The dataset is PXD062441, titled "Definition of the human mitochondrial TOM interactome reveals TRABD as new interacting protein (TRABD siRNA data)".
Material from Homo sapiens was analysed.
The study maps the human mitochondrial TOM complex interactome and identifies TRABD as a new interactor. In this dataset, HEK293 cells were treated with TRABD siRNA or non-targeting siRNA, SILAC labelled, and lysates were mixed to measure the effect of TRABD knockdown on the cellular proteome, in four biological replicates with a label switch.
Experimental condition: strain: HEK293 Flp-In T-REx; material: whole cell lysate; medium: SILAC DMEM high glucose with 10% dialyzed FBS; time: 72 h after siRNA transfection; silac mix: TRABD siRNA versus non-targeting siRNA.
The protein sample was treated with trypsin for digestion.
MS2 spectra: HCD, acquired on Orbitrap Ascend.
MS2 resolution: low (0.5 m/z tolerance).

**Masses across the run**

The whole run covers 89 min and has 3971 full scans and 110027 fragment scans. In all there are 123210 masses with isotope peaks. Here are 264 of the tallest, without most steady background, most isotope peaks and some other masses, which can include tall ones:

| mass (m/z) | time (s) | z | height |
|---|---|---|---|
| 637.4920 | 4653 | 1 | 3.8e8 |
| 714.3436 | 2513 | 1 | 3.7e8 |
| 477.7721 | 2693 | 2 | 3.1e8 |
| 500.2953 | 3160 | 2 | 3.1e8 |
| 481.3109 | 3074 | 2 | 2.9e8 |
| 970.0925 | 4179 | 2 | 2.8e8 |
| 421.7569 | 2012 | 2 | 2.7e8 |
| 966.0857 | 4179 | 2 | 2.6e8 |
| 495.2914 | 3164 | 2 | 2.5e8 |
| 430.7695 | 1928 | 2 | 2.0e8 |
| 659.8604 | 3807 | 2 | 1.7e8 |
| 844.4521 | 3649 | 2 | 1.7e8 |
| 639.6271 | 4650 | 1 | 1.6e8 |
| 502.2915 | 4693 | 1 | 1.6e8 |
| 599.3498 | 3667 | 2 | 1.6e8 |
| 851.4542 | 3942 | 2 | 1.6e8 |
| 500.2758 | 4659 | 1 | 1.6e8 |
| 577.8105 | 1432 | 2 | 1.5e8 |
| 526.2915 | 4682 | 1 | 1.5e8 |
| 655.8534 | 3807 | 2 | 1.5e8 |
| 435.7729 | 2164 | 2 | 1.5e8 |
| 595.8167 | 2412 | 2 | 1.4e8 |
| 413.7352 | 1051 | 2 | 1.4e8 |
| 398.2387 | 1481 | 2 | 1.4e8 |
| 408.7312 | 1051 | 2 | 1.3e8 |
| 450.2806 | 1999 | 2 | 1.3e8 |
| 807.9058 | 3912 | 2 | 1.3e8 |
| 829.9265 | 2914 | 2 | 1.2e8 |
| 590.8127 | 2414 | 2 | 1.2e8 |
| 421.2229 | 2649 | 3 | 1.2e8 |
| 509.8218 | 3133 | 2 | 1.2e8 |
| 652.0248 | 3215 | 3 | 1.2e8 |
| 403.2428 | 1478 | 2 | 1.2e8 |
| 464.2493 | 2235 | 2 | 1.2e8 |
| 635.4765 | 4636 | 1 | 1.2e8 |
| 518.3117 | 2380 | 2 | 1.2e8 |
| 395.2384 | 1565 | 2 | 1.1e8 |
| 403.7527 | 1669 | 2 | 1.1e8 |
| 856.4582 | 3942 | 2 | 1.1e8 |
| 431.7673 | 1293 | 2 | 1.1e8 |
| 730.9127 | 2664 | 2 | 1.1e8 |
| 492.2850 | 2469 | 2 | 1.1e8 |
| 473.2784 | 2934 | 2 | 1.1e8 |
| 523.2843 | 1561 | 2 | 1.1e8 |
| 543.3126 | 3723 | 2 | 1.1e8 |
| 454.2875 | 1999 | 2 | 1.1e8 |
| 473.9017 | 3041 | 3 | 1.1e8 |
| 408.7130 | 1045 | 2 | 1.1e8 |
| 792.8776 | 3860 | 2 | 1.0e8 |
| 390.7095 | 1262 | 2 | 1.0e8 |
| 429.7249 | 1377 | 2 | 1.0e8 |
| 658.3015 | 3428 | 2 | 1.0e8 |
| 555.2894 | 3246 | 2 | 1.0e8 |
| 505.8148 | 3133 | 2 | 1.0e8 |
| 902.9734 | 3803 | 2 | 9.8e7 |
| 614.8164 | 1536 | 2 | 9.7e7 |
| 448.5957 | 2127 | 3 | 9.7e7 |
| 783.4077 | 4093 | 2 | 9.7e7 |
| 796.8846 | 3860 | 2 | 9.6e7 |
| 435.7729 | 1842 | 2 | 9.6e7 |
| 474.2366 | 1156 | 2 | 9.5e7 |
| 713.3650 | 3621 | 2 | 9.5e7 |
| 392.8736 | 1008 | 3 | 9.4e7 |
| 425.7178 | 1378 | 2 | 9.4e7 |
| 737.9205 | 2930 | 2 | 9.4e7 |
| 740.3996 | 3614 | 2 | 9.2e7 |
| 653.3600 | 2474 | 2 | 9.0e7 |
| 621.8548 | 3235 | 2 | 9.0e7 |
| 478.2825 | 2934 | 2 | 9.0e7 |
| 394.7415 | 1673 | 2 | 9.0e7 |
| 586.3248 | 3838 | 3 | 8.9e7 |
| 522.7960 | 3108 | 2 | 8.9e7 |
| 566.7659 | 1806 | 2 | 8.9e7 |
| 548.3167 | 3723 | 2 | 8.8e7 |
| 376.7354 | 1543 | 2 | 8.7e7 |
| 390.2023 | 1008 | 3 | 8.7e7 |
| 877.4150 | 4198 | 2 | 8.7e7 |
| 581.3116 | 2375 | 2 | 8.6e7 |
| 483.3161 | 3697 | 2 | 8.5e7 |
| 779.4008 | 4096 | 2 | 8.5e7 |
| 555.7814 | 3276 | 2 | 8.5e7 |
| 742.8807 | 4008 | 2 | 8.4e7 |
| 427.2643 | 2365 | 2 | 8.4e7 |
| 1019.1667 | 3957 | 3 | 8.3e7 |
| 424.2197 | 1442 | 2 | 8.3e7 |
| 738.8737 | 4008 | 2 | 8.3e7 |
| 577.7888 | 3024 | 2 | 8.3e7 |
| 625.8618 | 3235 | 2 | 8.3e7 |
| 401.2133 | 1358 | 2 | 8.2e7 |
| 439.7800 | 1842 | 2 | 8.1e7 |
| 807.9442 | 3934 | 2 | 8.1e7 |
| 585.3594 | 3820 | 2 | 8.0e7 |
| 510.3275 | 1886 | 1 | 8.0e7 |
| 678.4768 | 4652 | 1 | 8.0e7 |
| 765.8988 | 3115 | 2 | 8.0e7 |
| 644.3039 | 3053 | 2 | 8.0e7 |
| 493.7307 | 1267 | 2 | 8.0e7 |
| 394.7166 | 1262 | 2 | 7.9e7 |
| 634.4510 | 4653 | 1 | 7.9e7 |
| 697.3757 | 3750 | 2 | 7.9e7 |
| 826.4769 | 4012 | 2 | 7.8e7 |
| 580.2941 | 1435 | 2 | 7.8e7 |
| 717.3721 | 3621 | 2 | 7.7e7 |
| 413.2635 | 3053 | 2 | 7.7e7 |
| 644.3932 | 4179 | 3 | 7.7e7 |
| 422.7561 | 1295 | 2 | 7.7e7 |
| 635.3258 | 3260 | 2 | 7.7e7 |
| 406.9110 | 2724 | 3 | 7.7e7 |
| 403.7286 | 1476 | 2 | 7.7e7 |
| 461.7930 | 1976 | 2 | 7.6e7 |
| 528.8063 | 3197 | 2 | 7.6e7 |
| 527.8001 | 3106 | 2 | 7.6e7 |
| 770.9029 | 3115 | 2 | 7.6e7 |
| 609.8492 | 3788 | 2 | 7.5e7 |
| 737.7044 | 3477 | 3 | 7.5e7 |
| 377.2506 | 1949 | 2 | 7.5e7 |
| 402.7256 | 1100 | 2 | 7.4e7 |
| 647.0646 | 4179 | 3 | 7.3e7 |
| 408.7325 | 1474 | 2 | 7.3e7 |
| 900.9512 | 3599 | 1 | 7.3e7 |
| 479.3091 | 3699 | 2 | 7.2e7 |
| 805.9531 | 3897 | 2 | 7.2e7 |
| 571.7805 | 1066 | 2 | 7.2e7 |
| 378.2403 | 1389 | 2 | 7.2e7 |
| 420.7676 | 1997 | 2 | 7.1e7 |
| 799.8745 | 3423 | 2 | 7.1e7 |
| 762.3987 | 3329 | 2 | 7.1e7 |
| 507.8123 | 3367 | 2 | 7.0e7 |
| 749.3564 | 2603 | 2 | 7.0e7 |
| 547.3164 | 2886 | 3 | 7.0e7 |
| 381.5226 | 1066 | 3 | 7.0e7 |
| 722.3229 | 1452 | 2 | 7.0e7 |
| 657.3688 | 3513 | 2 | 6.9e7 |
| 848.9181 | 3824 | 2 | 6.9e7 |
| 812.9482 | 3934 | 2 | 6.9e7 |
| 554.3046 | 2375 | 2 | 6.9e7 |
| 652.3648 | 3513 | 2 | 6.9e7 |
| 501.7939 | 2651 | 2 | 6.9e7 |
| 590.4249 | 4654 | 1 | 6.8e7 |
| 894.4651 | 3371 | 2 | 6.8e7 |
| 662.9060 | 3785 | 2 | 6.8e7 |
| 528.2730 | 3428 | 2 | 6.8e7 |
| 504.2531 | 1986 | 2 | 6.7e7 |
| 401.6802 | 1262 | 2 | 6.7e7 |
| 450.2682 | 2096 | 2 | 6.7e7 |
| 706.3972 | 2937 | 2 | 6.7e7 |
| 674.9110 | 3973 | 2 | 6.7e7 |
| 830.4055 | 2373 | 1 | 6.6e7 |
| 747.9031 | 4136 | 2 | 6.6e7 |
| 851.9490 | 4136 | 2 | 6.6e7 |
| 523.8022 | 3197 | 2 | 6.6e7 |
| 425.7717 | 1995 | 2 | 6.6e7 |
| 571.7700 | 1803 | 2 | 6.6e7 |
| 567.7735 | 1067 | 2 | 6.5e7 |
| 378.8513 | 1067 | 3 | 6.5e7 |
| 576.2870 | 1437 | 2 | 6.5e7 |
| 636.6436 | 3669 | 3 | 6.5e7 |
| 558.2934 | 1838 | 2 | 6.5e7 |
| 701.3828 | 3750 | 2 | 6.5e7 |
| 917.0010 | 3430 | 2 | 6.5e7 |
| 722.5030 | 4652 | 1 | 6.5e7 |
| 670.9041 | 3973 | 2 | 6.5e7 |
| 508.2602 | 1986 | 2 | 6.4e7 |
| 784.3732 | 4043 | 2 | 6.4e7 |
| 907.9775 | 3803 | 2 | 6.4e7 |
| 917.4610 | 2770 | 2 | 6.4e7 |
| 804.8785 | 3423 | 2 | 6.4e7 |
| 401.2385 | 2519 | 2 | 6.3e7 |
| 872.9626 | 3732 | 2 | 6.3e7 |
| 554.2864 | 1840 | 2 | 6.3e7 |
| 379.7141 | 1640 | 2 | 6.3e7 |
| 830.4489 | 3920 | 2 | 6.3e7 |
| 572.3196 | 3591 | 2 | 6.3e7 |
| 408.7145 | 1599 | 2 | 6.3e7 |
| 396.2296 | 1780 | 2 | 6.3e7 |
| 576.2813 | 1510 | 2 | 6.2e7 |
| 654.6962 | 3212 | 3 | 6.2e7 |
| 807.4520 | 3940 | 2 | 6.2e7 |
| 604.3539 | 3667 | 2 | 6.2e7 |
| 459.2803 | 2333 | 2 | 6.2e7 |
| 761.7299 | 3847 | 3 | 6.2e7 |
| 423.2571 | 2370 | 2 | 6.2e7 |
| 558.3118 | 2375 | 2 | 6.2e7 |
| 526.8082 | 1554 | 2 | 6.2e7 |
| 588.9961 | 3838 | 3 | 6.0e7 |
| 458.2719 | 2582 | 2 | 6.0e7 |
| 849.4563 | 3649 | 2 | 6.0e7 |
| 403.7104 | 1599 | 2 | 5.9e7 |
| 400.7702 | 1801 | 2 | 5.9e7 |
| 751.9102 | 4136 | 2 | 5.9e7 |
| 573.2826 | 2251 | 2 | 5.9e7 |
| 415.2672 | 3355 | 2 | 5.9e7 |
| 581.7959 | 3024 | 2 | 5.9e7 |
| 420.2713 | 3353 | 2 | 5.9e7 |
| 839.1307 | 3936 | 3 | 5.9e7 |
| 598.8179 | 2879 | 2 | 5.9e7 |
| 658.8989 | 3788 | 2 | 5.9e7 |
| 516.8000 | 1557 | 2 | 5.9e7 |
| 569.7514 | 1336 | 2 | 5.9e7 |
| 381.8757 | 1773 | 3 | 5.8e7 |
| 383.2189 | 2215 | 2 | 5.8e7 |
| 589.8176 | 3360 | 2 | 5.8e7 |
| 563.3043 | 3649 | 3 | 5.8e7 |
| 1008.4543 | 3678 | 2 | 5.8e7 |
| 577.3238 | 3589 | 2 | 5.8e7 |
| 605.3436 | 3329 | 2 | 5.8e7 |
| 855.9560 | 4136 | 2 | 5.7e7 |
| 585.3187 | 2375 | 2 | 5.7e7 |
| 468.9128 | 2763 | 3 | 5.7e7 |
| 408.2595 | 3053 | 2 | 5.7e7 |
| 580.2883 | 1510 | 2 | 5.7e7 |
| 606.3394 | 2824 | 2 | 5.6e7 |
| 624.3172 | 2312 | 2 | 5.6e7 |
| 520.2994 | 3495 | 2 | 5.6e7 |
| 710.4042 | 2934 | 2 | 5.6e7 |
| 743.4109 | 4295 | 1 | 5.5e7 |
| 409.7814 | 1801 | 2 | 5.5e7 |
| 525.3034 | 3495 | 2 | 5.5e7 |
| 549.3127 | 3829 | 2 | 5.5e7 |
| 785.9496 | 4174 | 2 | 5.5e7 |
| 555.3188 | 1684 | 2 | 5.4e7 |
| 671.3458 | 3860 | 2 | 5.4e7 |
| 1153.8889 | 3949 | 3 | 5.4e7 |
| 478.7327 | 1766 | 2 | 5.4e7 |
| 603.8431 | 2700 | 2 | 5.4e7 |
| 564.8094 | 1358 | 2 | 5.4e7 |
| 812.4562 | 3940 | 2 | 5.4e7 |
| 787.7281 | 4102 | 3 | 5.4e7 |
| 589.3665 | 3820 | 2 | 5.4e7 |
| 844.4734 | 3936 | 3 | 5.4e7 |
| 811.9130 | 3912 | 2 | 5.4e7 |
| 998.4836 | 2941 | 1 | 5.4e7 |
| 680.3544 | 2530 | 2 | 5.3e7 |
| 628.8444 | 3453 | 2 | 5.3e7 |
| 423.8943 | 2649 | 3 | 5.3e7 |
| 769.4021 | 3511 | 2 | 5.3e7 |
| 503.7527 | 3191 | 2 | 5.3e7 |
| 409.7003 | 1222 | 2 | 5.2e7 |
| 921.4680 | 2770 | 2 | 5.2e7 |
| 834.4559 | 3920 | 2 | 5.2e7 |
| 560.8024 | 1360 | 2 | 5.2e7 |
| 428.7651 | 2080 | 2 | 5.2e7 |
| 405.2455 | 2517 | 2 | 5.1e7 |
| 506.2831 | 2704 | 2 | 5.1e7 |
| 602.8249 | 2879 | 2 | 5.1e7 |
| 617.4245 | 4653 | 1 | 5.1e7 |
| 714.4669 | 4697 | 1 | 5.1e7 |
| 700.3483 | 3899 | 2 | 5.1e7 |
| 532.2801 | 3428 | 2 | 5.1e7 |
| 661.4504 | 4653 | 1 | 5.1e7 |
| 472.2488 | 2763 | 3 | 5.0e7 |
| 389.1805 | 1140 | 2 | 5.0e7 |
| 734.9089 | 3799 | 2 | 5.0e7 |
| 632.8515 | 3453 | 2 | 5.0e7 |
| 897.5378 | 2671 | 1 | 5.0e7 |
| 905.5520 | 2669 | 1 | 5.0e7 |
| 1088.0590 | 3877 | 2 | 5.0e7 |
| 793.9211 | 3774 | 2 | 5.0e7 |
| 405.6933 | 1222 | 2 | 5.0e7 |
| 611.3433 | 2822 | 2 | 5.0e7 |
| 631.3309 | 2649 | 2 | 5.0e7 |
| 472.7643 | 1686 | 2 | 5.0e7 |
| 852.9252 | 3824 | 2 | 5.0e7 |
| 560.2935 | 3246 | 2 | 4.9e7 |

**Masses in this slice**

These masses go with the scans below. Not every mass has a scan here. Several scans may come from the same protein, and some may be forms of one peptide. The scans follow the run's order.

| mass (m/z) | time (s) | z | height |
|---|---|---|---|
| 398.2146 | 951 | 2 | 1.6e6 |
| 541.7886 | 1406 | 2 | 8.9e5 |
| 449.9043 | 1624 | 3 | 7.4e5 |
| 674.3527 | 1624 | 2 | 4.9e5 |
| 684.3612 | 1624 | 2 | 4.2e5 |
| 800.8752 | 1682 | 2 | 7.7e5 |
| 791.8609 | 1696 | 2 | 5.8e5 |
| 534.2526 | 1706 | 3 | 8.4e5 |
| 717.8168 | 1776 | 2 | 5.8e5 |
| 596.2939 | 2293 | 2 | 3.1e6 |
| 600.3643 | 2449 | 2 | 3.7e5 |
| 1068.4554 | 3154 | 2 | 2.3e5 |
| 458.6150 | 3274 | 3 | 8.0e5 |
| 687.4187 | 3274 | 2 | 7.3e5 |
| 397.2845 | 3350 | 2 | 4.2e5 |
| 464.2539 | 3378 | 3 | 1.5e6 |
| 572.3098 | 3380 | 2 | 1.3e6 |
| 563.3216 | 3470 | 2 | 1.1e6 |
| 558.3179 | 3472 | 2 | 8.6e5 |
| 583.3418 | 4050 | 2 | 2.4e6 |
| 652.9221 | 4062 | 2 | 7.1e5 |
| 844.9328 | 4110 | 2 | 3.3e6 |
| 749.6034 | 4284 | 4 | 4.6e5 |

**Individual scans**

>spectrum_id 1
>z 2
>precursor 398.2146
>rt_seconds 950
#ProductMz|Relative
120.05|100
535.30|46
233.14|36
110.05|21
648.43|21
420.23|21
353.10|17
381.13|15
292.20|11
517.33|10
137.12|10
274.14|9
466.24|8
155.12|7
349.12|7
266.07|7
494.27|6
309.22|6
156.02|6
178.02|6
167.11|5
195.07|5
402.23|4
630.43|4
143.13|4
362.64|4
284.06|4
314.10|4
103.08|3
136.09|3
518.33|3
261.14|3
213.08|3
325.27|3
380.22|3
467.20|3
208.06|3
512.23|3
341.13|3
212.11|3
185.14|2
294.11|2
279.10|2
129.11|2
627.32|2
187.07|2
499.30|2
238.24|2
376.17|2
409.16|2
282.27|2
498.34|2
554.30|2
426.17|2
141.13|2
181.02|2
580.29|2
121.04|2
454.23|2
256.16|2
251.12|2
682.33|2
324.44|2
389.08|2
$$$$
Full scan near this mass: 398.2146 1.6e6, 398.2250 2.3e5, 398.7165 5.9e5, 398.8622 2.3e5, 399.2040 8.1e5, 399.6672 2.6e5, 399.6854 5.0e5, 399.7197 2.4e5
What each peak is:
- y1 +K[Label:13C(6)15N(2)], 155.12
- y2 +H, 292.20
- y3 +G, 349.12
- y4 +A, 420.23
- y5 +D, 535.30
- y6 +L, 648.43
- b2 +FL, 261.14
- b3 +D, 376.17
- y1-H2O, 137.12
- y2-H2O, 274.14
- y4-H2O, 402.23
- y5-H2O, 517.33
- y6-H2O, 630.43
- a2, 233.14
- Imm-H, 110.05
Candidates, best first:
1. FLDAGHK[Label:13C(6)15N(2)] | almost certain
Source protein: Protein disulfide-isomerase A3 (PDIA3, P30101)

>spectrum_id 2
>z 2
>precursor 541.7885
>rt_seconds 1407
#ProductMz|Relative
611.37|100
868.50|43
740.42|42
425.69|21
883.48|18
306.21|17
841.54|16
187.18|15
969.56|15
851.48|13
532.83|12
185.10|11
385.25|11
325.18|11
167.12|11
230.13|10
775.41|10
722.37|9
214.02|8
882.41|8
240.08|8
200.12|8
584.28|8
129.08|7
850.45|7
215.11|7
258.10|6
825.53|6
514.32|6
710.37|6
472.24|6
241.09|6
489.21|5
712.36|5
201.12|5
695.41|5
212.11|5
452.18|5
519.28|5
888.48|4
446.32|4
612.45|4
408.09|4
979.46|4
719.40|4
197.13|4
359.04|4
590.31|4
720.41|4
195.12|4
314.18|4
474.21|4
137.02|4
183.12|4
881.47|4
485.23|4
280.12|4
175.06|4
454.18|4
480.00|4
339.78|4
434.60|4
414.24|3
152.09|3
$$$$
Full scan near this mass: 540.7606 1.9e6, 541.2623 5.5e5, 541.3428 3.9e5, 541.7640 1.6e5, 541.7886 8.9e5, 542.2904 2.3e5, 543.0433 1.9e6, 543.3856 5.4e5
What each peak is:
- y1 +R[Label:13C(6)15N(4)], 185.10
- y3 +SI, 385.25
- y4 +E, 514.32
- y5 +P, 611.37
- y5 2+, 306.21
- y6 +E, 740.42
- y7 +Q, 868.50
- y8 +T, 969.56
- y8 2+, 485.23
- b4, 472.24
- y1-H2O, 167.12
- y6-H2O, 722.37
- y7-H2O, 850.45
- y7-NH3, 851.48
- b2-H2O, 197.13
- b3-H2O, 325.18
- b4-H2O, 454.18
- b8-NH3, 881.47
- a2, 187.18
- p-H2O 2+, 532.83
- y5 M+1, 612.45
Candidates, best first:
1. LTQEPESIR[Label:13C(6)15N(4)] | almost certain
Source protein: Clathrin light chain B (CLTB, P09497)

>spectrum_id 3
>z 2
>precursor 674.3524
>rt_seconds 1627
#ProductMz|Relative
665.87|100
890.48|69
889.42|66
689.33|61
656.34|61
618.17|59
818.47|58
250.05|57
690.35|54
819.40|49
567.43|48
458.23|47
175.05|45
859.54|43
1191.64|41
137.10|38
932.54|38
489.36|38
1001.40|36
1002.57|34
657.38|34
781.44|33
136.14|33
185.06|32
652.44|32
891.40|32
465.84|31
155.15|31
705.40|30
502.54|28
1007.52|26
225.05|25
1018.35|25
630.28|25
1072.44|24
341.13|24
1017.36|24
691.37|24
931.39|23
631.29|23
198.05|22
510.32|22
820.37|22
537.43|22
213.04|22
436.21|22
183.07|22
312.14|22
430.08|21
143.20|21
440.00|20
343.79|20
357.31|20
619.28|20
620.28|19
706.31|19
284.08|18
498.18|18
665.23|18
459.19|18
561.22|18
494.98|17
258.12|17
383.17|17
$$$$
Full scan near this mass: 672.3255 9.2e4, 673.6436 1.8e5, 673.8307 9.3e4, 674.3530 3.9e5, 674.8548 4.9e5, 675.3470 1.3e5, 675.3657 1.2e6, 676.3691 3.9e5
What each peak is:
- y1 +R, 175.05
- y5, 489.36
- y6 +E, 618.17
- y7 +Y, 781.44
- y9 +PE, 1007.52
- y11 +LA, 1191.64
- b3 +RLA, 341.13
- b5 +PE, 567.43
- b7 +YE, 859.54
- b8 2+ +A, 465.84
- b9 +A, 1001.40
- b10 +A, 1072.44
- y2-H2O, 258.12
- p-H2O 2+, 665.23
- Imm-Y, 136.14
- y6 M+1, 619.28
Candidates, best first:
1. RLAPEYEAAATR | almost certain
Source protein: Protein disulfide-isomerase A3 (PDIA3, P30101)

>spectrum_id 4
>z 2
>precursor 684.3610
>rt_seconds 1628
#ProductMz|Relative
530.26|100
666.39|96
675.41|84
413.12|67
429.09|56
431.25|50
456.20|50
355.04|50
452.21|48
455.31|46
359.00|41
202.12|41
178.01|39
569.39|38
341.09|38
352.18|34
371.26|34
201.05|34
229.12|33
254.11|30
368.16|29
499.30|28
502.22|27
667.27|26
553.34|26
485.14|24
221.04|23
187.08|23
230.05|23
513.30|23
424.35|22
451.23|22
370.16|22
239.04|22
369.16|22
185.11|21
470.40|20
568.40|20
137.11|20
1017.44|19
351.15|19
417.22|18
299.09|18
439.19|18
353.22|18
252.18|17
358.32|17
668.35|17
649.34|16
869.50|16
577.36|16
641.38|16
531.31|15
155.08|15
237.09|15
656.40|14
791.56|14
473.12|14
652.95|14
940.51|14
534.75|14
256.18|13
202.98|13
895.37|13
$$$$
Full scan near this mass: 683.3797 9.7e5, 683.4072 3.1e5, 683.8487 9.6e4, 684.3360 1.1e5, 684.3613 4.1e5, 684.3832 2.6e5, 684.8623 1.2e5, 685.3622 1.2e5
What each peak is:
- y1 +R[Label:13C(6)15N(4)], 185.11
- y5, 499.30
- y7 +YE, 791.56
- y9 +PE, 1017.44
- b3 +R[Label:13C(6)15N(4)]LA, 351.15
- b5 +PE, 577.36
- b7 +YE, 869.50
- b8 +A, 940.51
- b4-NH3, 431.25
- a2, 252.18
- p-H2O 2+, 675.41
Candidates, best first:
1. R[Label:13C(6)15N(4)]LAPEYEAAATR[Label:13C(6)15N(4)] | less likely
Source protein: Protein disulfide-isomerase A3 (PDIA3, P30101), if the peptide is right

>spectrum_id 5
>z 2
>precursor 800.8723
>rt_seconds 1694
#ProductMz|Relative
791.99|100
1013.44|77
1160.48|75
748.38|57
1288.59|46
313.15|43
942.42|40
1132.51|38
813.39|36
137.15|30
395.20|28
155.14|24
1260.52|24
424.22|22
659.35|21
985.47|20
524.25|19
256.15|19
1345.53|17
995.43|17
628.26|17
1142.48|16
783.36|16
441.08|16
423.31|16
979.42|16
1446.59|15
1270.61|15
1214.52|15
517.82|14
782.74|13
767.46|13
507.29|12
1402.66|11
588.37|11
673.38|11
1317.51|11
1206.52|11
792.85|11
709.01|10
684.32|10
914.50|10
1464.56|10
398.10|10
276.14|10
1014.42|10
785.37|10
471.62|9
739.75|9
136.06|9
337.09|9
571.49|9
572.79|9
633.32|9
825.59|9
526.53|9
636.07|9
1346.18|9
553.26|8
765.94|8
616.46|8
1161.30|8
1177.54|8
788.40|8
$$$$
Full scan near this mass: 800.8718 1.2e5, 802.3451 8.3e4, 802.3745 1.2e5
What each peak is:
- y1 +K[Label:13C(6)15N(2)], 155.14
- y2 +T, 256.15
- y3 +G, 313.15
- y5 +FQ, 588.37
- y6 +A, 659.35
- y7 +E, 788.40
- y10 +EC[Carbamidomethyl]E, 1206.52
- b3 +R[Label:13C(6)15N(4)]LD, 395.20
- b4 +E, 524.25
- b5 +C[Carbamidomethyl], 684.32
- b6 +E, 813.39
- b7 +E, 942.42
- b8 +A, 1013.44
- b9 +F, 1160.48
- b10 +Q, 1288.59
- b11 +G, 1345.53
- b11 2+, 673.38
- b12 +T, 1446.59
- y1-H2O, 137.15
- y4-H2O, 423.31
- y4-NH3, 424.22
- b8-H2O, 995.43
- b9-H2O, 1142.48
- b10-H2O, 1270.61
- a6, 785.37
- a9, 1132.51
- a10, 1260.52
- b4-NH3 or b8 2+, 507.29
- p-H2O 2+, 791.99
- b8 M+1, 1014.42
- b9 M+1, 1161.30
Candidates, best first:
1. R[Label:13C(6)15N(4)]LDEC[Carbamidomethyl]EEAFQGTK[Label:13C(6)15N(2)] | almost certain
Source protein: Proteasome activator complex subunit 3 (PSME3, P61289)

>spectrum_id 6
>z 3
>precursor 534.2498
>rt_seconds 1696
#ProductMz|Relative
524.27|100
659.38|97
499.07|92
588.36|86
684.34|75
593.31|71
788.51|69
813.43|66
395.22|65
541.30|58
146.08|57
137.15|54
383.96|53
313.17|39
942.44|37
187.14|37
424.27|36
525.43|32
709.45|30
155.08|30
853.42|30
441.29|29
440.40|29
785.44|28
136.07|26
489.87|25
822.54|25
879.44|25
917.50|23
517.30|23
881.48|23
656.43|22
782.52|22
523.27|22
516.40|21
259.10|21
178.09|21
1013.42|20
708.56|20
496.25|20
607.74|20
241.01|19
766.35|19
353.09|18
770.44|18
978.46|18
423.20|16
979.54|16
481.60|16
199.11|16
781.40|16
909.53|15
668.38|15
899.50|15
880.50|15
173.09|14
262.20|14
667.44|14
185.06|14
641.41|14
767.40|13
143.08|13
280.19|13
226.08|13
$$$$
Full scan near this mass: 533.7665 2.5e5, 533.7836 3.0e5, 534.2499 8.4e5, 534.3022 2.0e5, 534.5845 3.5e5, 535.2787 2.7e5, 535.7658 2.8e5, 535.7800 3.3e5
Same neutral mass as scan 5, at another charge and at about the same time. The peaks in common include scan 5's b6, b7, b8, y1, y3, y5, y6 and y7.
What each peak is:
- y1 +K[Label:13C(6)15N(2)], 155.08
- y3 +GT, 313.17
- y4 +Q, 441.29
- y5 +F, 588.36
- y6 +A, 659.38
- y7 +E, 788.51
- y8 +E, 917.50
- b2 +R[Label:13C(6)15N(4)]L, 280.19
- b3 +D, 395.22
- b4 +E, 524.27
- b5 +C[Carbamidomethyl], 684.34
- b6 +E, 813.43
- b7 +E, 942.44
- b8 +A, 1013.42
- y1-H2O, 137.15
- y4-NH3, 424.27
- y6-H2O, 641.41
- y7-H2O, 770.44
- y8-H2O, 899.50
- b2-H2O, 262.20
- b4 M+1, 525.43
Candidates, best first:
1. R[Label:13C(6)15N(4)]LDEC[Carbamidomethyl]EEAFQGTK[Label:13C(6)15N(2)] | almost certain
Source protein: Proteasome activator complex subunit 3 (PSME3, P61289)

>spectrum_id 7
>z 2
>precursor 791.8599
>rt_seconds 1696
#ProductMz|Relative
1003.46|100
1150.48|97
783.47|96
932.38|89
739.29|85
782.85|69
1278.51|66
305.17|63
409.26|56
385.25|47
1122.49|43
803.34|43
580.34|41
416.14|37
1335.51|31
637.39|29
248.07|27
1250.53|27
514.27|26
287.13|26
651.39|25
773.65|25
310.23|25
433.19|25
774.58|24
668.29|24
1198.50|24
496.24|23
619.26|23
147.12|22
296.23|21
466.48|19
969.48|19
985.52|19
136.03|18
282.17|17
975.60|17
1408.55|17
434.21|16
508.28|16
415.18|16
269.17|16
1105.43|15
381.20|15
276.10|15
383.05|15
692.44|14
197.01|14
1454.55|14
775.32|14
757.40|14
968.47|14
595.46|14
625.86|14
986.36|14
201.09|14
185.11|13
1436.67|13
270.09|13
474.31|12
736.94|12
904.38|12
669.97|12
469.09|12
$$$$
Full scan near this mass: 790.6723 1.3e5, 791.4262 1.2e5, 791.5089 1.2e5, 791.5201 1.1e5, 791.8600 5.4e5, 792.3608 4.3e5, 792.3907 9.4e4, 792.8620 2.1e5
What each peak is:
- y1 +K, 147.12
- y2 +T, 248.07
- y3 +G, 305.17
- y4 +Q, 433.19
- y5 +F, 580.34
- y6 +A, 651.39
- y10, 1198.50
- b3 +RLD, 385.25
- b4 +E, 514.27
- b6 +C[Carbamidomethyl]E, 803.34
- b7 +E, 932.38
- b8 +A, 1003.46
- b9 +F, 1150.48
- b10 +Q, 1278.51
- b11 +G, 1335.51
- b11 2+, 668.29
- b12 +T, 1436.67
- y3-H2O, 287.13
- y4-H2O, 415.18
- b4-H2O, 496.24
- a6, 775.32
- a7, 904.38
- a10, 1250.53
- p-H2O 2+, 782.85
Candidates, best first:
1. RLDEC[Carbamidomethyl]EEAFQGTK | almost certain
Source protein: Proteasome activator complex subunit 3 (PSME3, P61289)

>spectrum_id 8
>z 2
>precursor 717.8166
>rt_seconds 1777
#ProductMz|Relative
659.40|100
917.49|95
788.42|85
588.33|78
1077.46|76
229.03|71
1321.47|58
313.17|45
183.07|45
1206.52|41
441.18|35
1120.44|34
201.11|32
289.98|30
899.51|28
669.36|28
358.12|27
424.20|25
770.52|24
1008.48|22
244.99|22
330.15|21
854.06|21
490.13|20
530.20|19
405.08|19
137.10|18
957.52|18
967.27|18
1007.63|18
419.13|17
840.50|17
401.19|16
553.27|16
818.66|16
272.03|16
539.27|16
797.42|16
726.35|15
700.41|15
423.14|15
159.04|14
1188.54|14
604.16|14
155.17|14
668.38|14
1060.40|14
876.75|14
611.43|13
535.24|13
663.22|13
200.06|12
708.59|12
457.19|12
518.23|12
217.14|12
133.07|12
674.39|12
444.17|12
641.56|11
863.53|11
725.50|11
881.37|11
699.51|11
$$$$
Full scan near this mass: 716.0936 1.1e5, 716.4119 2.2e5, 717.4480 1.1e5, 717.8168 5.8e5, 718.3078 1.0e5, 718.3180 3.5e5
Compared with scan 6, the neutral mass is about 166.11 Da lighter. Shared peaks include that scan's y1, y3, y4, y5, y6, y7 and y8. Moved by the same mass: that scan's b3 to 229.03 (b2 here), b4 to 358.12 (b3 here), b5 to 518.23 (b4 here).
What each peak is:
- y1 +K[Label:13C(6)15N(2)], 155.17
- y3 +GT, 313.17
- y4 +Q, 441.18
- y5 +F, 588.33
- y6 +A, 659.40
- y7 +E, 788.42
- y8 +E, 917.49
- y9 +C[Carbamidomethyl], 1077.46
- y9 2+, 539.27
- y10 +E, 1206.52
- y11 +D, 1321.47
- b2 +LD, 229.03
- b3 +E, 358.12
- b4 +C[Carbamidomethyl], 518.23
- y1-H2O, 137.10
- y4-NH3, 424.20
- y9-NH3, 1060.40
- y10-H2O, 1188.54
- a2, 201.11
- a3, 330.15
- a4, 490.13
Candidates, best first:
1. LDEC[Carbamidomethyl]EEAFQGTK[Label:13C(6)15N(2)] | almost certain
Source protein: Proteasome activator complex subunit 3 (PSME3, P61289)

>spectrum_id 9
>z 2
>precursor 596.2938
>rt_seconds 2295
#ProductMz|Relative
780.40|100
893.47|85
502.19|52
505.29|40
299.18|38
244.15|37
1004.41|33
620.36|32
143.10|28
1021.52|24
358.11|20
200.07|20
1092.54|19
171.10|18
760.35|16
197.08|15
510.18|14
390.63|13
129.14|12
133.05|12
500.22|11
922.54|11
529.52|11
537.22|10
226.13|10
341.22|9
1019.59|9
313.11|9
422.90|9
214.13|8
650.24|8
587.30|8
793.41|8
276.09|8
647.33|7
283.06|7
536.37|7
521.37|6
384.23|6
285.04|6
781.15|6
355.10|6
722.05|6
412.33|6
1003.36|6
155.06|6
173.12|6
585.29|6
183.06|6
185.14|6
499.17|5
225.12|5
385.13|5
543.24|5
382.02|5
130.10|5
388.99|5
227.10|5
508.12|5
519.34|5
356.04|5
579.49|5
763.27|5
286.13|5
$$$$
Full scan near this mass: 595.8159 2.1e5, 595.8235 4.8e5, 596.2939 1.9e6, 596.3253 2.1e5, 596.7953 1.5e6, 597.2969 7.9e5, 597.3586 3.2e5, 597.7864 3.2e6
What each peak is:
- y2 +PK, 244.15
- y3 +N, 358.11
- y4 +F, 505.29
- y5 +D, 620.36
- y6 +C[Carbamidomethyl], 780.40
- y6 2+, 390.63
- y7 +L, 893.47
- y8 +Q, 1021.52
- y9 +A, 1092.54
- b2 +VA, 171.10
- b3 +Q, 299.18
- b4 +L, 412.33
- y1-H2O, 129.14
- y2-H2O, 226.13
- y3-NH3, 341.22
- y6-NH3, 763.27
- a2, 143.10
- a4, 384.23
- p-H2O 2+, 587.30
Candidates, best first:
1. VAQLC[Carbamidomethyl]DFNPK | almost certain
Source protein: Clathrin light chain B (CLTB, P09497)

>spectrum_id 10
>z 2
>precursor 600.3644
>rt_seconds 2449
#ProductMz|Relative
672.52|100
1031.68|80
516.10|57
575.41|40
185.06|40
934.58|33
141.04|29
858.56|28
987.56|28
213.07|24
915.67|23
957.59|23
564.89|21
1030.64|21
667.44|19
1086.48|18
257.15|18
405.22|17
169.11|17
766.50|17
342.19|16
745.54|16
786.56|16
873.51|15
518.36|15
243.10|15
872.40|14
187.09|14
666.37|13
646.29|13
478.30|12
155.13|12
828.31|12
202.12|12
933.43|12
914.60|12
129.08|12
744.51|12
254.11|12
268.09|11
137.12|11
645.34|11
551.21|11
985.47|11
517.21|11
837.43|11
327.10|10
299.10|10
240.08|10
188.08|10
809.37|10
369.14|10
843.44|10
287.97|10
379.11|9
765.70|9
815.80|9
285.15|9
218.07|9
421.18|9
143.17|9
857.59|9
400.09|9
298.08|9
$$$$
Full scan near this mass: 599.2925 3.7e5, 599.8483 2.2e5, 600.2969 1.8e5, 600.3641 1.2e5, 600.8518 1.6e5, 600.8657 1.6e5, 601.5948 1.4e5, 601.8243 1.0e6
What each peak is:
- y1 +K[Label:13C(6)15N(2)], 155.13
- y2 +I, 268.09
- y4 +PI, 478.30
- y5 +P, 575.41
- y6 +P, 672.52
- y7 +N, 786.56
- y8 +S, 873.51
- y9 +N, 987.56
- b2 +VL, 213.07
- b3 +N, 327.10
- y1-H2O, 137.12
- b9-H2O, 914.60
- a2, 185.06
Candidates, best first:
1. VLNSNPPPIIK[Label:13C(6)15N(2)] | almost certain
Source protein: Nucleoporin NDC1 (NDC1, Q9BTX1)

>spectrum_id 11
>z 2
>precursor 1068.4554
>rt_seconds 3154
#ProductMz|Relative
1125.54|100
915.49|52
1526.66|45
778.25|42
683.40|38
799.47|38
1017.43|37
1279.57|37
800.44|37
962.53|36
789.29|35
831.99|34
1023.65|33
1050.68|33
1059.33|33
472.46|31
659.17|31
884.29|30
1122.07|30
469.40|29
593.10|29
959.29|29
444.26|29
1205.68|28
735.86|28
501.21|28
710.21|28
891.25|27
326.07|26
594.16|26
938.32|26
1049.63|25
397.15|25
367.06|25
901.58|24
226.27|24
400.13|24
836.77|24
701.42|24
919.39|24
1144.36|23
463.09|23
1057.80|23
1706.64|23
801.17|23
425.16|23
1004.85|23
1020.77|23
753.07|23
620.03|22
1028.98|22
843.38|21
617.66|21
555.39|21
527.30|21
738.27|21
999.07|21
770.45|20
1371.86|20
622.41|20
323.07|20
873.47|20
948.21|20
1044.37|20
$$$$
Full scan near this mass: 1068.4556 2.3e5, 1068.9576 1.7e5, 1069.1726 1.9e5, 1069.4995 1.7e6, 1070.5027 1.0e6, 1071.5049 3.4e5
What each peak is:
- y6, 701.42
- y8 +DV, 915.49
- y10 +PI, 1125.54
- y14, 1526.66
- b4, 463.09
- b5-NH3, 593.10
- b15-H2O, 1706.64
- p-H2O 2+, 1059.33
Candidates, best first:
1. STNC[Carbamidomethyl]FGDNDPIDVC[Carbamidomethyl]EIGSK[Label:13C(6)15N(2)] | highly likely
Source protein: Inorganic pyrophosphatase 2, mitochondrial (PPA2, Q9H2U2)

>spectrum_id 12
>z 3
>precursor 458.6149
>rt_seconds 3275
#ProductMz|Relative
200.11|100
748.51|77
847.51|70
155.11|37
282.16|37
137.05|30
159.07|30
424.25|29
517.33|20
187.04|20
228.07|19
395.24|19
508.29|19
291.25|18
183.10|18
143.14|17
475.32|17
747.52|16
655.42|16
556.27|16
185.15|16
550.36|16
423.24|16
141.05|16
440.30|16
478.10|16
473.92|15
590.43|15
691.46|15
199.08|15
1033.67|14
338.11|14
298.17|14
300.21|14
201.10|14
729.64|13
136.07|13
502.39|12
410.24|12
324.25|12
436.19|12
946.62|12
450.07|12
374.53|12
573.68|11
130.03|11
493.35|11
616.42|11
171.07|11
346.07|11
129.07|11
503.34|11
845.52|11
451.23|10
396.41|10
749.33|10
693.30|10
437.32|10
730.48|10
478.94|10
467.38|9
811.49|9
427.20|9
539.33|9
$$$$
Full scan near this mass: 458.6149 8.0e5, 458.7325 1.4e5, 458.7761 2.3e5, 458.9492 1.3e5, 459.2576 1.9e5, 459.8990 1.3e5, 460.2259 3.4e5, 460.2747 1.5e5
What each peak is:
- y1 +K[Label:13C(6)15N(2)], 155.11
- y2 +K[Label:13C(6)15N(2)], 291.25
- y4 +AL, 475.32
- y5 +D, 590.43
- y6 +T, 691.46
- y7 +G, 748.51
- y8 +V, 847.51
- y8 2+, 424.25
- y9 +V, 946.62
- y9 2+, 473.92
- y10 +S, 1033.67
- y10 2+, 517.33
- b2 +NI, 228.07
- y1-H2O, 137.05
- b4-H2O, 410.24
- a2, 200.11
- y7 M+1, 749.33
Candidates, best first:
1. NILSVVGTDALK[Label:13C(6)15N(2)]K[Label:13C(6)15N(2)] | almost certain
Source protein: U4/U6 small nuclear ribonucleoprotein Prp4 (PRPF4, O43172)

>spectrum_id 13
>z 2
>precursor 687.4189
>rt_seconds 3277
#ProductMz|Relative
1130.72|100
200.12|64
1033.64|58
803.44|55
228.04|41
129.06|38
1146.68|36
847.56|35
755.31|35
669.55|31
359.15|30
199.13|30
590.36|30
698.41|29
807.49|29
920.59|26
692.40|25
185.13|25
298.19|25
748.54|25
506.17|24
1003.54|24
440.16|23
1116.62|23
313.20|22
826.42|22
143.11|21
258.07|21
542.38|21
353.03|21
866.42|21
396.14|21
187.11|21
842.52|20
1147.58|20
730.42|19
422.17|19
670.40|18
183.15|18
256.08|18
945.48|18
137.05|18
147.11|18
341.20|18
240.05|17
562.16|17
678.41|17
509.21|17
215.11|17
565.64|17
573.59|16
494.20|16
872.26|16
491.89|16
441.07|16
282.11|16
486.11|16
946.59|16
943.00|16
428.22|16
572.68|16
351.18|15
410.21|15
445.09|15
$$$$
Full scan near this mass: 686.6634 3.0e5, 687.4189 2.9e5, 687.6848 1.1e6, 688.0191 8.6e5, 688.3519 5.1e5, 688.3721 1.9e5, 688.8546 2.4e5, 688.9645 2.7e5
Same neutral mass as scan 12, in a different charge state and at about the same time. Recurring here: scan 12's b2, y5, y7, y8, y9 and y10.
What each peak is:
- y5, 590.36
- y7 +GT, 748.54
- y8 +V, 847.56
- y9 +V, 946.59
- y10 +S, 1033.64
- y11 +L, 1146.68
- b2 +NI, 228.04
- b3 +L, 341.20
- b4 +S, 428.22
- y7-H2O, 730.42
- b4-H2O, 410.21
- b5-H2O, 509.21
- a2, 200.12
- a3, 313.20
- p-H2O 2+, 678.41
- y11 M+1, 1147.58
Candidates, best first:
1. NILSVVGTDALK[Label:13C(6)15N(2)]K[Label:13C(6)15N(2)] | almost certain
Source protein: U4/U6 small nuclear ribonucleoprotein Prp4 (PRPF4, O43172)

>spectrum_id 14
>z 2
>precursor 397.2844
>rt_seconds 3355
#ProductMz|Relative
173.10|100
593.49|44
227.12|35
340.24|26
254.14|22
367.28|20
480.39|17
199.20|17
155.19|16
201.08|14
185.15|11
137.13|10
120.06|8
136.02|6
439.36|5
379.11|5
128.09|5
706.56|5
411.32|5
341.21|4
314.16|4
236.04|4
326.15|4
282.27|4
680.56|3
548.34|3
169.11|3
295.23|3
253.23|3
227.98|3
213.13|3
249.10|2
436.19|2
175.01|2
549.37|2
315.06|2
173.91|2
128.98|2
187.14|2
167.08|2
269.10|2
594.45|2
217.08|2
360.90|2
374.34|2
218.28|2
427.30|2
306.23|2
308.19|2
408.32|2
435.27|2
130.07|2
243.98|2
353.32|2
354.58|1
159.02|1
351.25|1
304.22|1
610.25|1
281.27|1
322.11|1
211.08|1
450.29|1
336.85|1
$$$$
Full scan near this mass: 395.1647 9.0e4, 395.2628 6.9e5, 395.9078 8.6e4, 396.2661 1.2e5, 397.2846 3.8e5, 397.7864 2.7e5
What each peak is:
- y1 +K[Label:13C(6)15N(2)], 155.19
- y2 +V, 254.14
- y3 +L, 367.28
- y4 +L, 480.39
- y5 +L, 593.49
- y6 +L, 706.56
- b2 +SL, 201.08
- b3 +L, 314.16
- y1-H2O, 137.13
- a2, 173.10
- y5 M+1, 594.45
Candidates, best first:
1. SLLLLVK[Label:13C(6)15N(2)] | almost certain
Source protein: Nucleoporin NDC1 (NDC1, Q9BTX1)

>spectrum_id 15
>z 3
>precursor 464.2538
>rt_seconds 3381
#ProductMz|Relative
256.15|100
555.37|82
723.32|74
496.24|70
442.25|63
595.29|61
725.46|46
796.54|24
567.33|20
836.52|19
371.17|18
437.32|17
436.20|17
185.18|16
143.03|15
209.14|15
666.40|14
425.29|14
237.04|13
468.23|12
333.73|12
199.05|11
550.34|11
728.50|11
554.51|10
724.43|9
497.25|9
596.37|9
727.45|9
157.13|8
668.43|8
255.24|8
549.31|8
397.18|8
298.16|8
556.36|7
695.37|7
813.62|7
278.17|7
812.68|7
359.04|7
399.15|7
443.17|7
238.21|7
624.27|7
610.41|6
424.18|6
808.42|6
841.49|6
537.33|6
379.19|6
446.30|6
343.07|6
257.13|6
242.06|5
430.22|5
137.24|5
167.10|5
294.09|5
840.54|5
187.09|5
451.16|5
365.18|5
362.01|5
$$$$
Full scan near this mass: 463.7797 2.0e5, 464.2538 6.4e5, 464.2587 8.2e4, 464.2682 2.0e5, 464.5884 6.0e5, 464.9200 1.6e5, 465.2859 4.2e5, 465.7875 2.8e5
What each peak is:
- y1 +R[Label:13C(6)15N(4)], 185.18
- y2 +A, 256.15
- y3 +D, 371.17
- y4 +A, 442.25
- y5 +L, 555.37
- y5 2+, 278.17
- y6 +L, 668.43
- y7 +G, 725.46
- y8 +A, 796.54
- y11 2+ +MAV, 549.31
- b2 +HV, 237.04
- b3 +G, 294.09
- b4 +M, 425.29
- b5 +A, 496.24
- b6 +V, 595.29
- b6 2+, 298.16
- b7 +A, 666.40
- b7 2+, 333.73
- b8 +G, 723.32
- b9 +L, 836.52
- y1-H2O, 167.10
- y5-H2O, 537.33
- a2, 209.14
- a4, 397.18
- a5, 468.23
- a6, 567.33
- y4 M+1, 443.17
- b5 M+1, 497.25
- y5 M+1, 556.36
- b6 M+1, 596.37
- b8 M+1, 724.43
Candidates, best first:
1. HVGMAVAGLLADAR[Label:13C(6)15N(4)] | almost certain
Source protein: Proteasome subunit alpha type-3 (PSMA3, P25788)

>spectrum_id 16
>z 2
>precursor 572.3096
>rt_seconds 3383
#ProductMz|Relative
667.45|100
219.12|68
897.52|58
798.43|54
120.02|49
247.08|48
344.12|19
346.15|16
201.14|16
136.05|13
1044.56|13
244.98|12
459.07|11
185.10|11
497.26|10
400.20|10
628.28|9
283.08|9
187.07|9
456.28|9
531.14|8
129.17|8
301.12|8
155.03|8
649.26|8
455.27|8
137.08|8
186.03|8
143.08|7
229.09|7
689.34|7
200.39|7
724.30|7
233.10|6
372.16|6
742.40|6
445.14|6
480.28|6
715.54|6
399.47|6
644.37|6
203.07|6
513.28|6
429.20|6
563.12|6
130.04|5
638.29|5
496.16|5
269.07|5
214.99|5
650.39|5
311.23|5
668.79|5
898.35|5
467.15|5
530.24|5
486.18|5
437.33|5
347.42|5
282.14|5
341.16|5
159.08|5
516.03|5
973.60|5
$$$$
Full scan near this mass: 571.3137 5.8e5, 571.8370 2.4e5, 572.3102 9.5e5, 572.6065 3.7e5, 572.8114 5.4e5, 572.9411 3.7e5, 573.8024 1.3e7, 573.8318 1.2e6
What each peak is:
- y1 +K[Label:13C(6)15N(2)], 155.03
- y4 +GML, 456.28
- y6 +PN, 667.45
- y7 +M, 798.43
- y7 2+, 400.20
- y8 +V, 897.52
- y9 +F, 1044.56
- b2 +VF, 247.08
- b3 +V, 346.15
- b2-H2O, 229.09
- a2, 219.12
- Imm-F, 120.02
- y8 M+1, 898.35
Candidates, best first:
1. VFVMPNGMLK[Label:13C(6)15N(2)] | almost certain
Source protein: Proteasome activator complex subunit 3 (PSME3, P61289)

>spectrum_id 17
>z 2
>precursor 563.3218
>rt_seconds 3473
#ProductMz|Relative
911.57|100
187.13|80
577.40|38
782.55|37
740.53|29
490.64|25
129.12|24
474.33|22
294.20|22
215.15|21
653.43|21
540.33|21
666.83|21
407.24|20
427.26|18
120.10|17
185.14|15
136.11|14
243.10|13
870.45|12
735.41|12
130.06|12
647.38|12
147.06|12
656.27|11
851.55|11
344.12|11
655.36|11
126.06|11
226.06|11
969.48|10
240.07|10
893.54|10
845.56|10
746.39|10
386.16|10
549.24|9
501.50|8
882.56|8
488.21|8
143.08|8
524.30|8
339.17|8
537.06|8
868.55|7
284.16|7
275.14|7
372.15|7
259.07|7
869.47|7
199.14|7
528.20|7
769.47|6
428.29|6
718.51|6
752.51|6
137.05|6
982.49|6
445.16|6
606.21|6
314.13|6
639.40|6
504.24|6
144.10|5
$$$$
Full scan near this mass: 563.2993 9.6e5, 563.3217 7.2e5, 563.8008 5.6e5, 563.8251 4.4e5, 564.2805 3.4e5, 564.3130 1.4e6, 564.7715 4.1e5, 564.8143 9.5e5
What each peak is:
- y1 +R[Label:13C(6)15N(4)], 185.14
- y2 +E, 314.13
- y3 +L, 427.26
- y4 +L, 540.33
- y5 +I, 653.43
- y6 +E, 782.55
- y7 +E, 911.57
- b2 +TL, 215.15
- b3 +E, 344.12
- y7-H2O, 893.54
- a2, 187.13
- a4, 445.16
- y3 M+1, 428.29
Candidates, best first:
1. TLEEILLER[Label:13C(6)15N(4)] | almost certain
Source protein: Zinc finger CCCH domain-containing protein 11A (ZC3H11A, O75152)

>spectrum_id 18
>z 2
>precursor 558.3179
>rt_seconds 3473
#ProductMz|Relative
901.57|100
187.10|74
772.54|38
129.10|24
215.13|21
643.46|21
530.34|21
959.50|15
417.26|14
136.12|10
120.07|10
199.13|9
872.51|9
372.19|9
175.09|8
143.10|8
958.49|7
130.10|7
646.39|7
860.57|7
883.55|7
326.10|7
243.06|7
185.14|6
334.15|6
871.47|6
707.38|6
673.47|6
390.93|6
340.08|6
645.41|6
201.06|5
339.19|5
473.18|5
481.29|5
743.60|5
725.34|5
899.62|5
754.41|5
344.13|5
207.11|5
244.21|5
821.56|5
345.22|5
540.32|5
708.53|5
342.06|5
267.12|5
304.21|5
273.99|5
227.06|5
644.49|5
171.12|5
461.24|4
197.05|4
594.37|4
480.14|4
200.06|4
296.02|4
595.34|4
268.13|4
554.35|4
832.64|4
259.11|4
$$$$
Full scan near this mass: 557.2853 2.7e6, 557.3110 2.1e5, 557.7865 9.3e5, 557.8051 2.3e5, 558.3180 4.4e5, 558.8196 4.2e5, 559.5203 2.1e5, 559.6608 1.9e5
Relative to scan 17, the neutral mass is about 10.01 Da lighter. Recurring here: that scan's b2 and b3. Moved by the same mass: that scan's y1 to 175.09, y2 to 304.21, y3 to 417.26, y4 to 530.34, y5 to 643.46.
What each peak is:
- y1 +R, 175.09
- y2 +E, 304.21
- y3 +L, 417.26
- y4 +L, 530.34
- y5 +I, 643.46
- y6 +E, 772.54
- y7 +E, 901.57
- b2 +TL, 215.13
- b3 +E, 344.13
- b4 +E, 473.18
- y6-H2O, 754.41
- y7-H2O, 883.55
- b2-H2O, 197.05
- b3-H2O, 326.10
- a2, 187.10
- y5 M+1, 644.49
Candidates, best first:
1. TLEEILLER | almost certain
Source protein: Zinc finger CCCH domain-containing protein 11A (ZC3H11A, O75152)

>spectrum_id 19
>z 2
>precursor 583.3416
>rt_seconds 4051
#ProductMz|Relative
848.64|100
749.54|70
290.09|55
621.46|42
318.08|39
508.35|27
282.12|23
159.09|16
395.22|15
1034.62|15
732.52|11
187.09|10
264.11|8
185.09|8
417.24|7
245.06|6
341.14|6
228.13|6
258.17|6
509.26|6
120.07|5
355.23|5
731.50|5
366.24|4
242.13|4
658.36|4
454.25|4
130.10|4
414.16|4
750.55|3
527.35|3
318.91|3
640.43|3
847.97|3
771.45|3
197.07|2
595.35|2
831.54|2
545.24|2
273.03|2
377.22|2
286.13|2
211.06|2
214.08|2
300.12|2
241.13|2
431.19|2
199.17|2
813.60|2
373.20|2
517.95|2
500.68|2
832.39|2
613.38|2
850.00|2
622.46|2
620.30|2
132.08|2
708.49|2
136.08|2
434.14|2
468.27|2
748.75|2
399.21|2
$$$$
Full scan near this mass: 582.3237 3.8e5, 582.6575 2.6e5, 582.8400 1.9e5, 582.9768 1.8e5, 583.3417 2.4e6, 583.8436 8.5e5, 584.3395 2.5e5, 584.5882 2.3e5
What each peak is:
- y1 +R[Label:13C(6)15N(4)], 185.09
- y2 +P, 282.12
- y3 +I, 395.22
- y4 +L, 508.35
- y5 +L, 621.46
- y6 +Q, 749.54
- y7 +V, 848.64
- y8 +W, 1034.62
- b2 +MW, 318.08
- b3 +V, 417.24
- b4 +Q, 545.24
- b5 +L, 658.36
- b6 +L, 771.45
- y2-H2O, 264.11
- y3-H2O, 377.22
- y6-H2O, 731.50
- y6-NH3, 732.52
- y7-NH3, 831.54
- b2-H2O, 300.12
- b3-H2O, 399.21
- b4-H2O, 527.35
- b5-H2O, 640.43
- a2, 290.09
- Imm-W, 159.09
- y4 M+1, 509.26
- y5 M+1, 622.46
- y6 M+1, 750.55
Candidates, best first:
1. MWVQLLIPR[Label:13C(6)15N(4)] | almost certain
Source protein: Proteasome activator complex subunit 3 (PSME3, P61289)

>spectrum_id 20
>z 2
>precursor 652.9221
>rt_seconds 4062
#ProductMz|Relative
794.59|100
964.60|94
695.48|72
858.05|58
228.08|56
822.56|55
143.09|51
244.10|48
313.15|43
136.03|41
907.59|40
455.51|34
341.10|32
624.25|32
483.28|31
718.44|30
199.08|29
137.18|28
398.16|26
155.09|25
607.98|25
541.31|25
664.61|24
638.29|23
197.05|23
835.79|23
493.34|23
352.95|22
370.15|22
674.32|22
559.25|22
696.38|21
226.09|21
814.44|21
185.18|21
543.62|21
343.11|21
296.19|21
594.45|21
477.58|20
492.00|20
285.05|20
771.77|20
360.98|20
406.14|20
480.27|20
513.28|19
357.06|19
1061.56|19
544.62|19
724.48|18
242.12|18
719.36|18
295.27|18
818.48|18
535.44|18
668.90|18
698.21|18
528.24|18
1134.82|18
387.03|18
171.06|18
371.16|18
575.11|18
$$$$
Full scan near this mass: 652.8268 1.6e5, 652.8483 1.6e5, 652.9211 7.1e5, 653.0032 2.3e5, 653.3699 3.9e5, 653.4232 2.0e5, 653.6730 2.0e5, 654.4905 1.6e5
What each peak is:
- y1 +K[Label:13C(6)15N(2)], 155.09
- y4 +LLV, 480.27
- y7 +AGS, 695.48
- y8 +V, 794.59
- y9 +I, 907.59
- y10 +G, 964.60
- y12 +GL, 1134.82
- b2 +GL, 171.06
- b3 +G, 228.08
- b4 +L, 341.10
- b5 +G, 398.16
- b6-H2O, 493.34
- a2, 143.09
- a4, 313.15
- a5, 370.15
- a6 or y10 2+, 483.28
- y6 or y13 2+, 624.25
- y7 M+1, 696.38
Candidates, best first:
1. GLGLGIVAGSLLVK[Label:13C(6)15N(2)] | almost certain
Source protein: Mannose-P-dolichol utilization defect 1 protein (MPDU1, O75352)

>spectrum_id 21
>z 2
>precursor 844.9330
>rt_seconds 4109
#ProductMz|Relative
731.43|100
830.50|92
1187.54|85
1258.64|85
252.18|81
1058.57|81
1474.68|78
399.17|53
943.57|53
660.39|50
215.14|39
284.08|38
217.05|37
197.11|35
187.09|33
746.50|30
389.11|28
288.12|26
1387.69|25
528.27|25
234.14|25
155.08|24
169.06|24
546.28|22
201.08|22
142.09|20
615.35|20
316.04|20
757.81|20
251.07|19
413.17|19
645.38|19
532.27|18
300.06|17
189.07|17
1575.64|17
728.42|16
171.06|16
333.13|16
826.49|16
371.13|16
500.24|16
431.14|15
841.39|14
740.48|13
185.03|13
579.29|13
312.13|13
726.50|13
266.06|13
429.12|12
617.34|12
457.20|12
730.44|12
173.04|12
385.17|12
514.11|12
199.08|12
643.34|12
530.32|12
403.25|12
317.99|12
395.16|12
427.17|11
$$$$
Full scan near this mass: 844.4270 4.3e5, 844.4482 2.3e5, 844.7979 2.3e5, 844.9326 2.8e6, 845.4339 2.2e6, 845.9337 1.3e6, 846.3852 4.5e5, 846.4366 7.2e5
What each peak is:
- y1 +K[Label:13C(6)15N(2)], 155.08
- y2 +P, 252.18
- y3 +F, 399.17
- y4 +F, 546.28
- y5 +N, 660.39
- y6 +A, 731.43
- y7 +V, 830.50
- y8 +L, 943.57
- y9 +D, 1058.57
- y10 +E, 1187.54
- y11 +A, 1258.64
- y12 +E, 1387.69
- y13 +S, 1474.68
- y14 +T, 1575.64
- b2 +IT, 215.14
- b4 +SE, 431.14
- y2-H2O, 234.14
- y4-H2O, 528.27
- y5-NH3, 643.34
- b2-H2O, 197.11
- b3-H2O, 284.08
- b4-H2O, 413.17
- b8-H2O, 841.39
- a2, 187.09
- a4, 403.25
Candidates, best first:
1. ITSEAEDLVANFFPK[Label:13C(6)15N(2)] | almost certain
Source protein: Proteasome activator complex subunit 3 (PSME3, P61289)

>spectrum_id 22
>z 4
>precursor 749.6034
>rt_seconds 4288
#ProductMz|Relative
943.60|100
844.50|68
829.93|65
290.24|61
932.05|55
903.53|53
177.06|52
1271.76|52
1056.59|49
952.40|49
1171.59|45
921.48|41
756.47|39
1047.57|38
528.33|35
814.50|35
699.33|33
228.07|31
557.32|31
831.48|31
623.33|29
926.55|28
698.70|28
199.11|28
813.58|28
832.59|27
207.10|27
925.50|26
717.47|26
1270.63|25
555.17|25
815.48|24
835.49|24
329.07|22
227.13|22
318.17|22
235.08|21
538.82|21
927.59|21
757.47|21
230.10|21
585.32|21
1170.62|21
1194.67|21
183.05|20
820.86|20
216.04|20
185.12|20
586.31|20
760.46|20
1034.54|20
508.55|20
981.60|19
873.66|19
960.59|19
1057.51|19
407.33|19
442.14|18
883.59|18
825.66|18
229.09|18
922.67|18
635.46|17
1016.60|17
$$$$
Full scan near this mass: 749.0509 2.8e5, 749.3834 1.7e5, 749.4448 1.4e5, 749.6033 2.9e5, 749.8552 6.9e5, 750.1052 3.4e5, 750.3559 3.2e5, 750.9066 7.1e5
What each peak is:
- y3 +FLK, 407.33
- y5 +SE, 623.33
- y6 +H, 760.46
- y7 +A, 831.48
- y8 +E, 960.59
- y9 +S, 1047.57
- y10 +F, 1194.67
- y13 2+ +DDS, 756.47
- y14 2+ +F, 829.93
- y15 2+ +F, 903.53
- y16 2+ +G, 932.05
- y17 2+ +V, 981.60
- b2 +[Carbamidomethyl]-FI, 318.17
- b8, 921.48
- b9 +I, 1034.54
- b9-H2O, 1016.60
- a1, 177.06
- a2, 290.24
- b8 M+1, 922.67
Candidates, best first:
1. [Carbamidomethyl]-FISDKDASIVGFFDDSFSEAHSEFLK | about even
Source protein: Protein disulfide-isomerase A3 (PDIA3, P30101), if the peptide is right

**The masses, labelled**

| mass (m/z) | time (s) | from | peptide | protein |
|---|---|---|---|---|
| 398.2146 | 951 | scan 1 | FLDAGHK[Label:13C(6)15N(2)] | PDIA3 |
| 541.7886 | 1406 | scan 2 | LTQEPESIR[Label:13C(6)15N(4)] | CLTB |
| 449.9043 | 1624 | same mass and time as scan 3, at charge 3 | RLAPEYEAAATR | PDIA3 |
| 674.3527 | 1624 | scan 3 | RLAPEYEAAATR | PDIA3 |
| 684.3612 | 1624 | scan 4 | R[Label:13C(6)15N(4)]LAPEYEAAATR[Label:13C(6)15N(4)] (only a guess) | PDIA3, if the peptide is right |
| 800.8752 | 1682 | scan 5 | R[Label:13C(6)15N(4)]LDEC[Carbamidomethyl]EEAFQGTK[Label:13C(6)15N(2)] | PSME3 |
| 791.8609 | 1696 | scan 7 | RLDEC[Carbamidomethyl]EEAFQGTK | PSME3 |
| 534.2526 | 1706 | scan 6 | R[Label:13C(6)15N(4)]LDEC[Carbamidomethyl]EEAFQGTK[Label:13C(6)15N(2)] | PSME3 |
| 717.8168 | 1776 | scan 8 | LDEC[Carbamidomethyl]EEAFQGTK[Label:13C(6)15N(2)] | PSME3 |
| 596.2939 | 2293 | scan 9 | VAQLC[Carbamidomethyl]DFNPK | CLTB |
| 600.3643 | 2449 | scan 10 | VLNSNPPPIIK[Label:13C(6)15N(2)] | NDC1 |
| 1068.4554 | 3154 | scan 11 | STNC[Carbamidomethyl]FGDNDPIDVC[Carbamidomethyl]EIGSK[Label:13C(6)15N(2)] | PPA2 |
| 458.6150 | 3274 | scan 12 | NILSVVGTDALK[Label:13C(6)15N(2)]K[Label:13C(6)15N(2)] | PRPF4 |
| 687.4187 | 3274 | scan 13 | NILSVVGTDALK[Label:13C(6)15N(2)]K[Label:13C(6)15N(2)] | PRPF4 |
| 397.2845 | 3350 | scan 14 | SLLLLVK[Label:13C(6)15N(2)] | NDC1 |
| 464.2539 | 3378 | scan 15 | HVGMAVAGLLADAR[Label:13C(6)15N(4)] | PSMA3 |
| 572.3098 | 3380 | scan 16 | VFVMPNGMLK[Label:13C(6)15N(2)] | PSME3 |
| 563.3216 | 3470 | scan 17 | TLEEILLER[Label:13C(6)15N(4)] | ZC3H11A |
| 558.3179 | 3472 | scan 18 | TLEEILLER | ZC3H11A |
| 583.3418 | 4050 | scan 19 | MWVQLLIPR[Label:13C(6)15N(4)] | PSME3 |
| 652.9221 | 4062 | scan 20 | GLGLGIVAGSLLVK[Label:13C(6)15N(2)] | MPDU1 |
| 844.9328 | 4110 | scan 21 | ITSEAEDLVANFFPK[Label:13C(6)15N(2)] | PSME3 |
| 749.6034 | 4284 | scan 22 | [Carbamidomethyl]-FISDKDASIVGFFDDSFSEAHSEFLK (uncertain) | PDIA3, if the peptide is right |

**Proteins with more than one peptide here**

- Scans 1 and 3: 2 peptides of Protein disulfide-isomerase A3 (PDIA3, P30101). These scans cover residues 62-73 and 290-296 of its 505 residues. Scans 4 and 22 may belong here too.
- Scans 2 and 9: 2 peptides of Clathrin light chain B (CLTB, P09497). These scans cover residues 96-104 and 195-204 of its 229 residues.
- Scans 5, 6, 7, 8, 16, 19 and 21: 5 peptides of Proteasome activator complex subunit 3 (PSME3, P61289). These scans cover residues 22-36, 88-110 and 138-146 of its 254 residues.
- Scans 10 and 14: 2 peptides of Nucleoporin NDC1 (NDC1, Q9BTX1). These scans cover residues 208-214 and 318-328 of its 674 residues.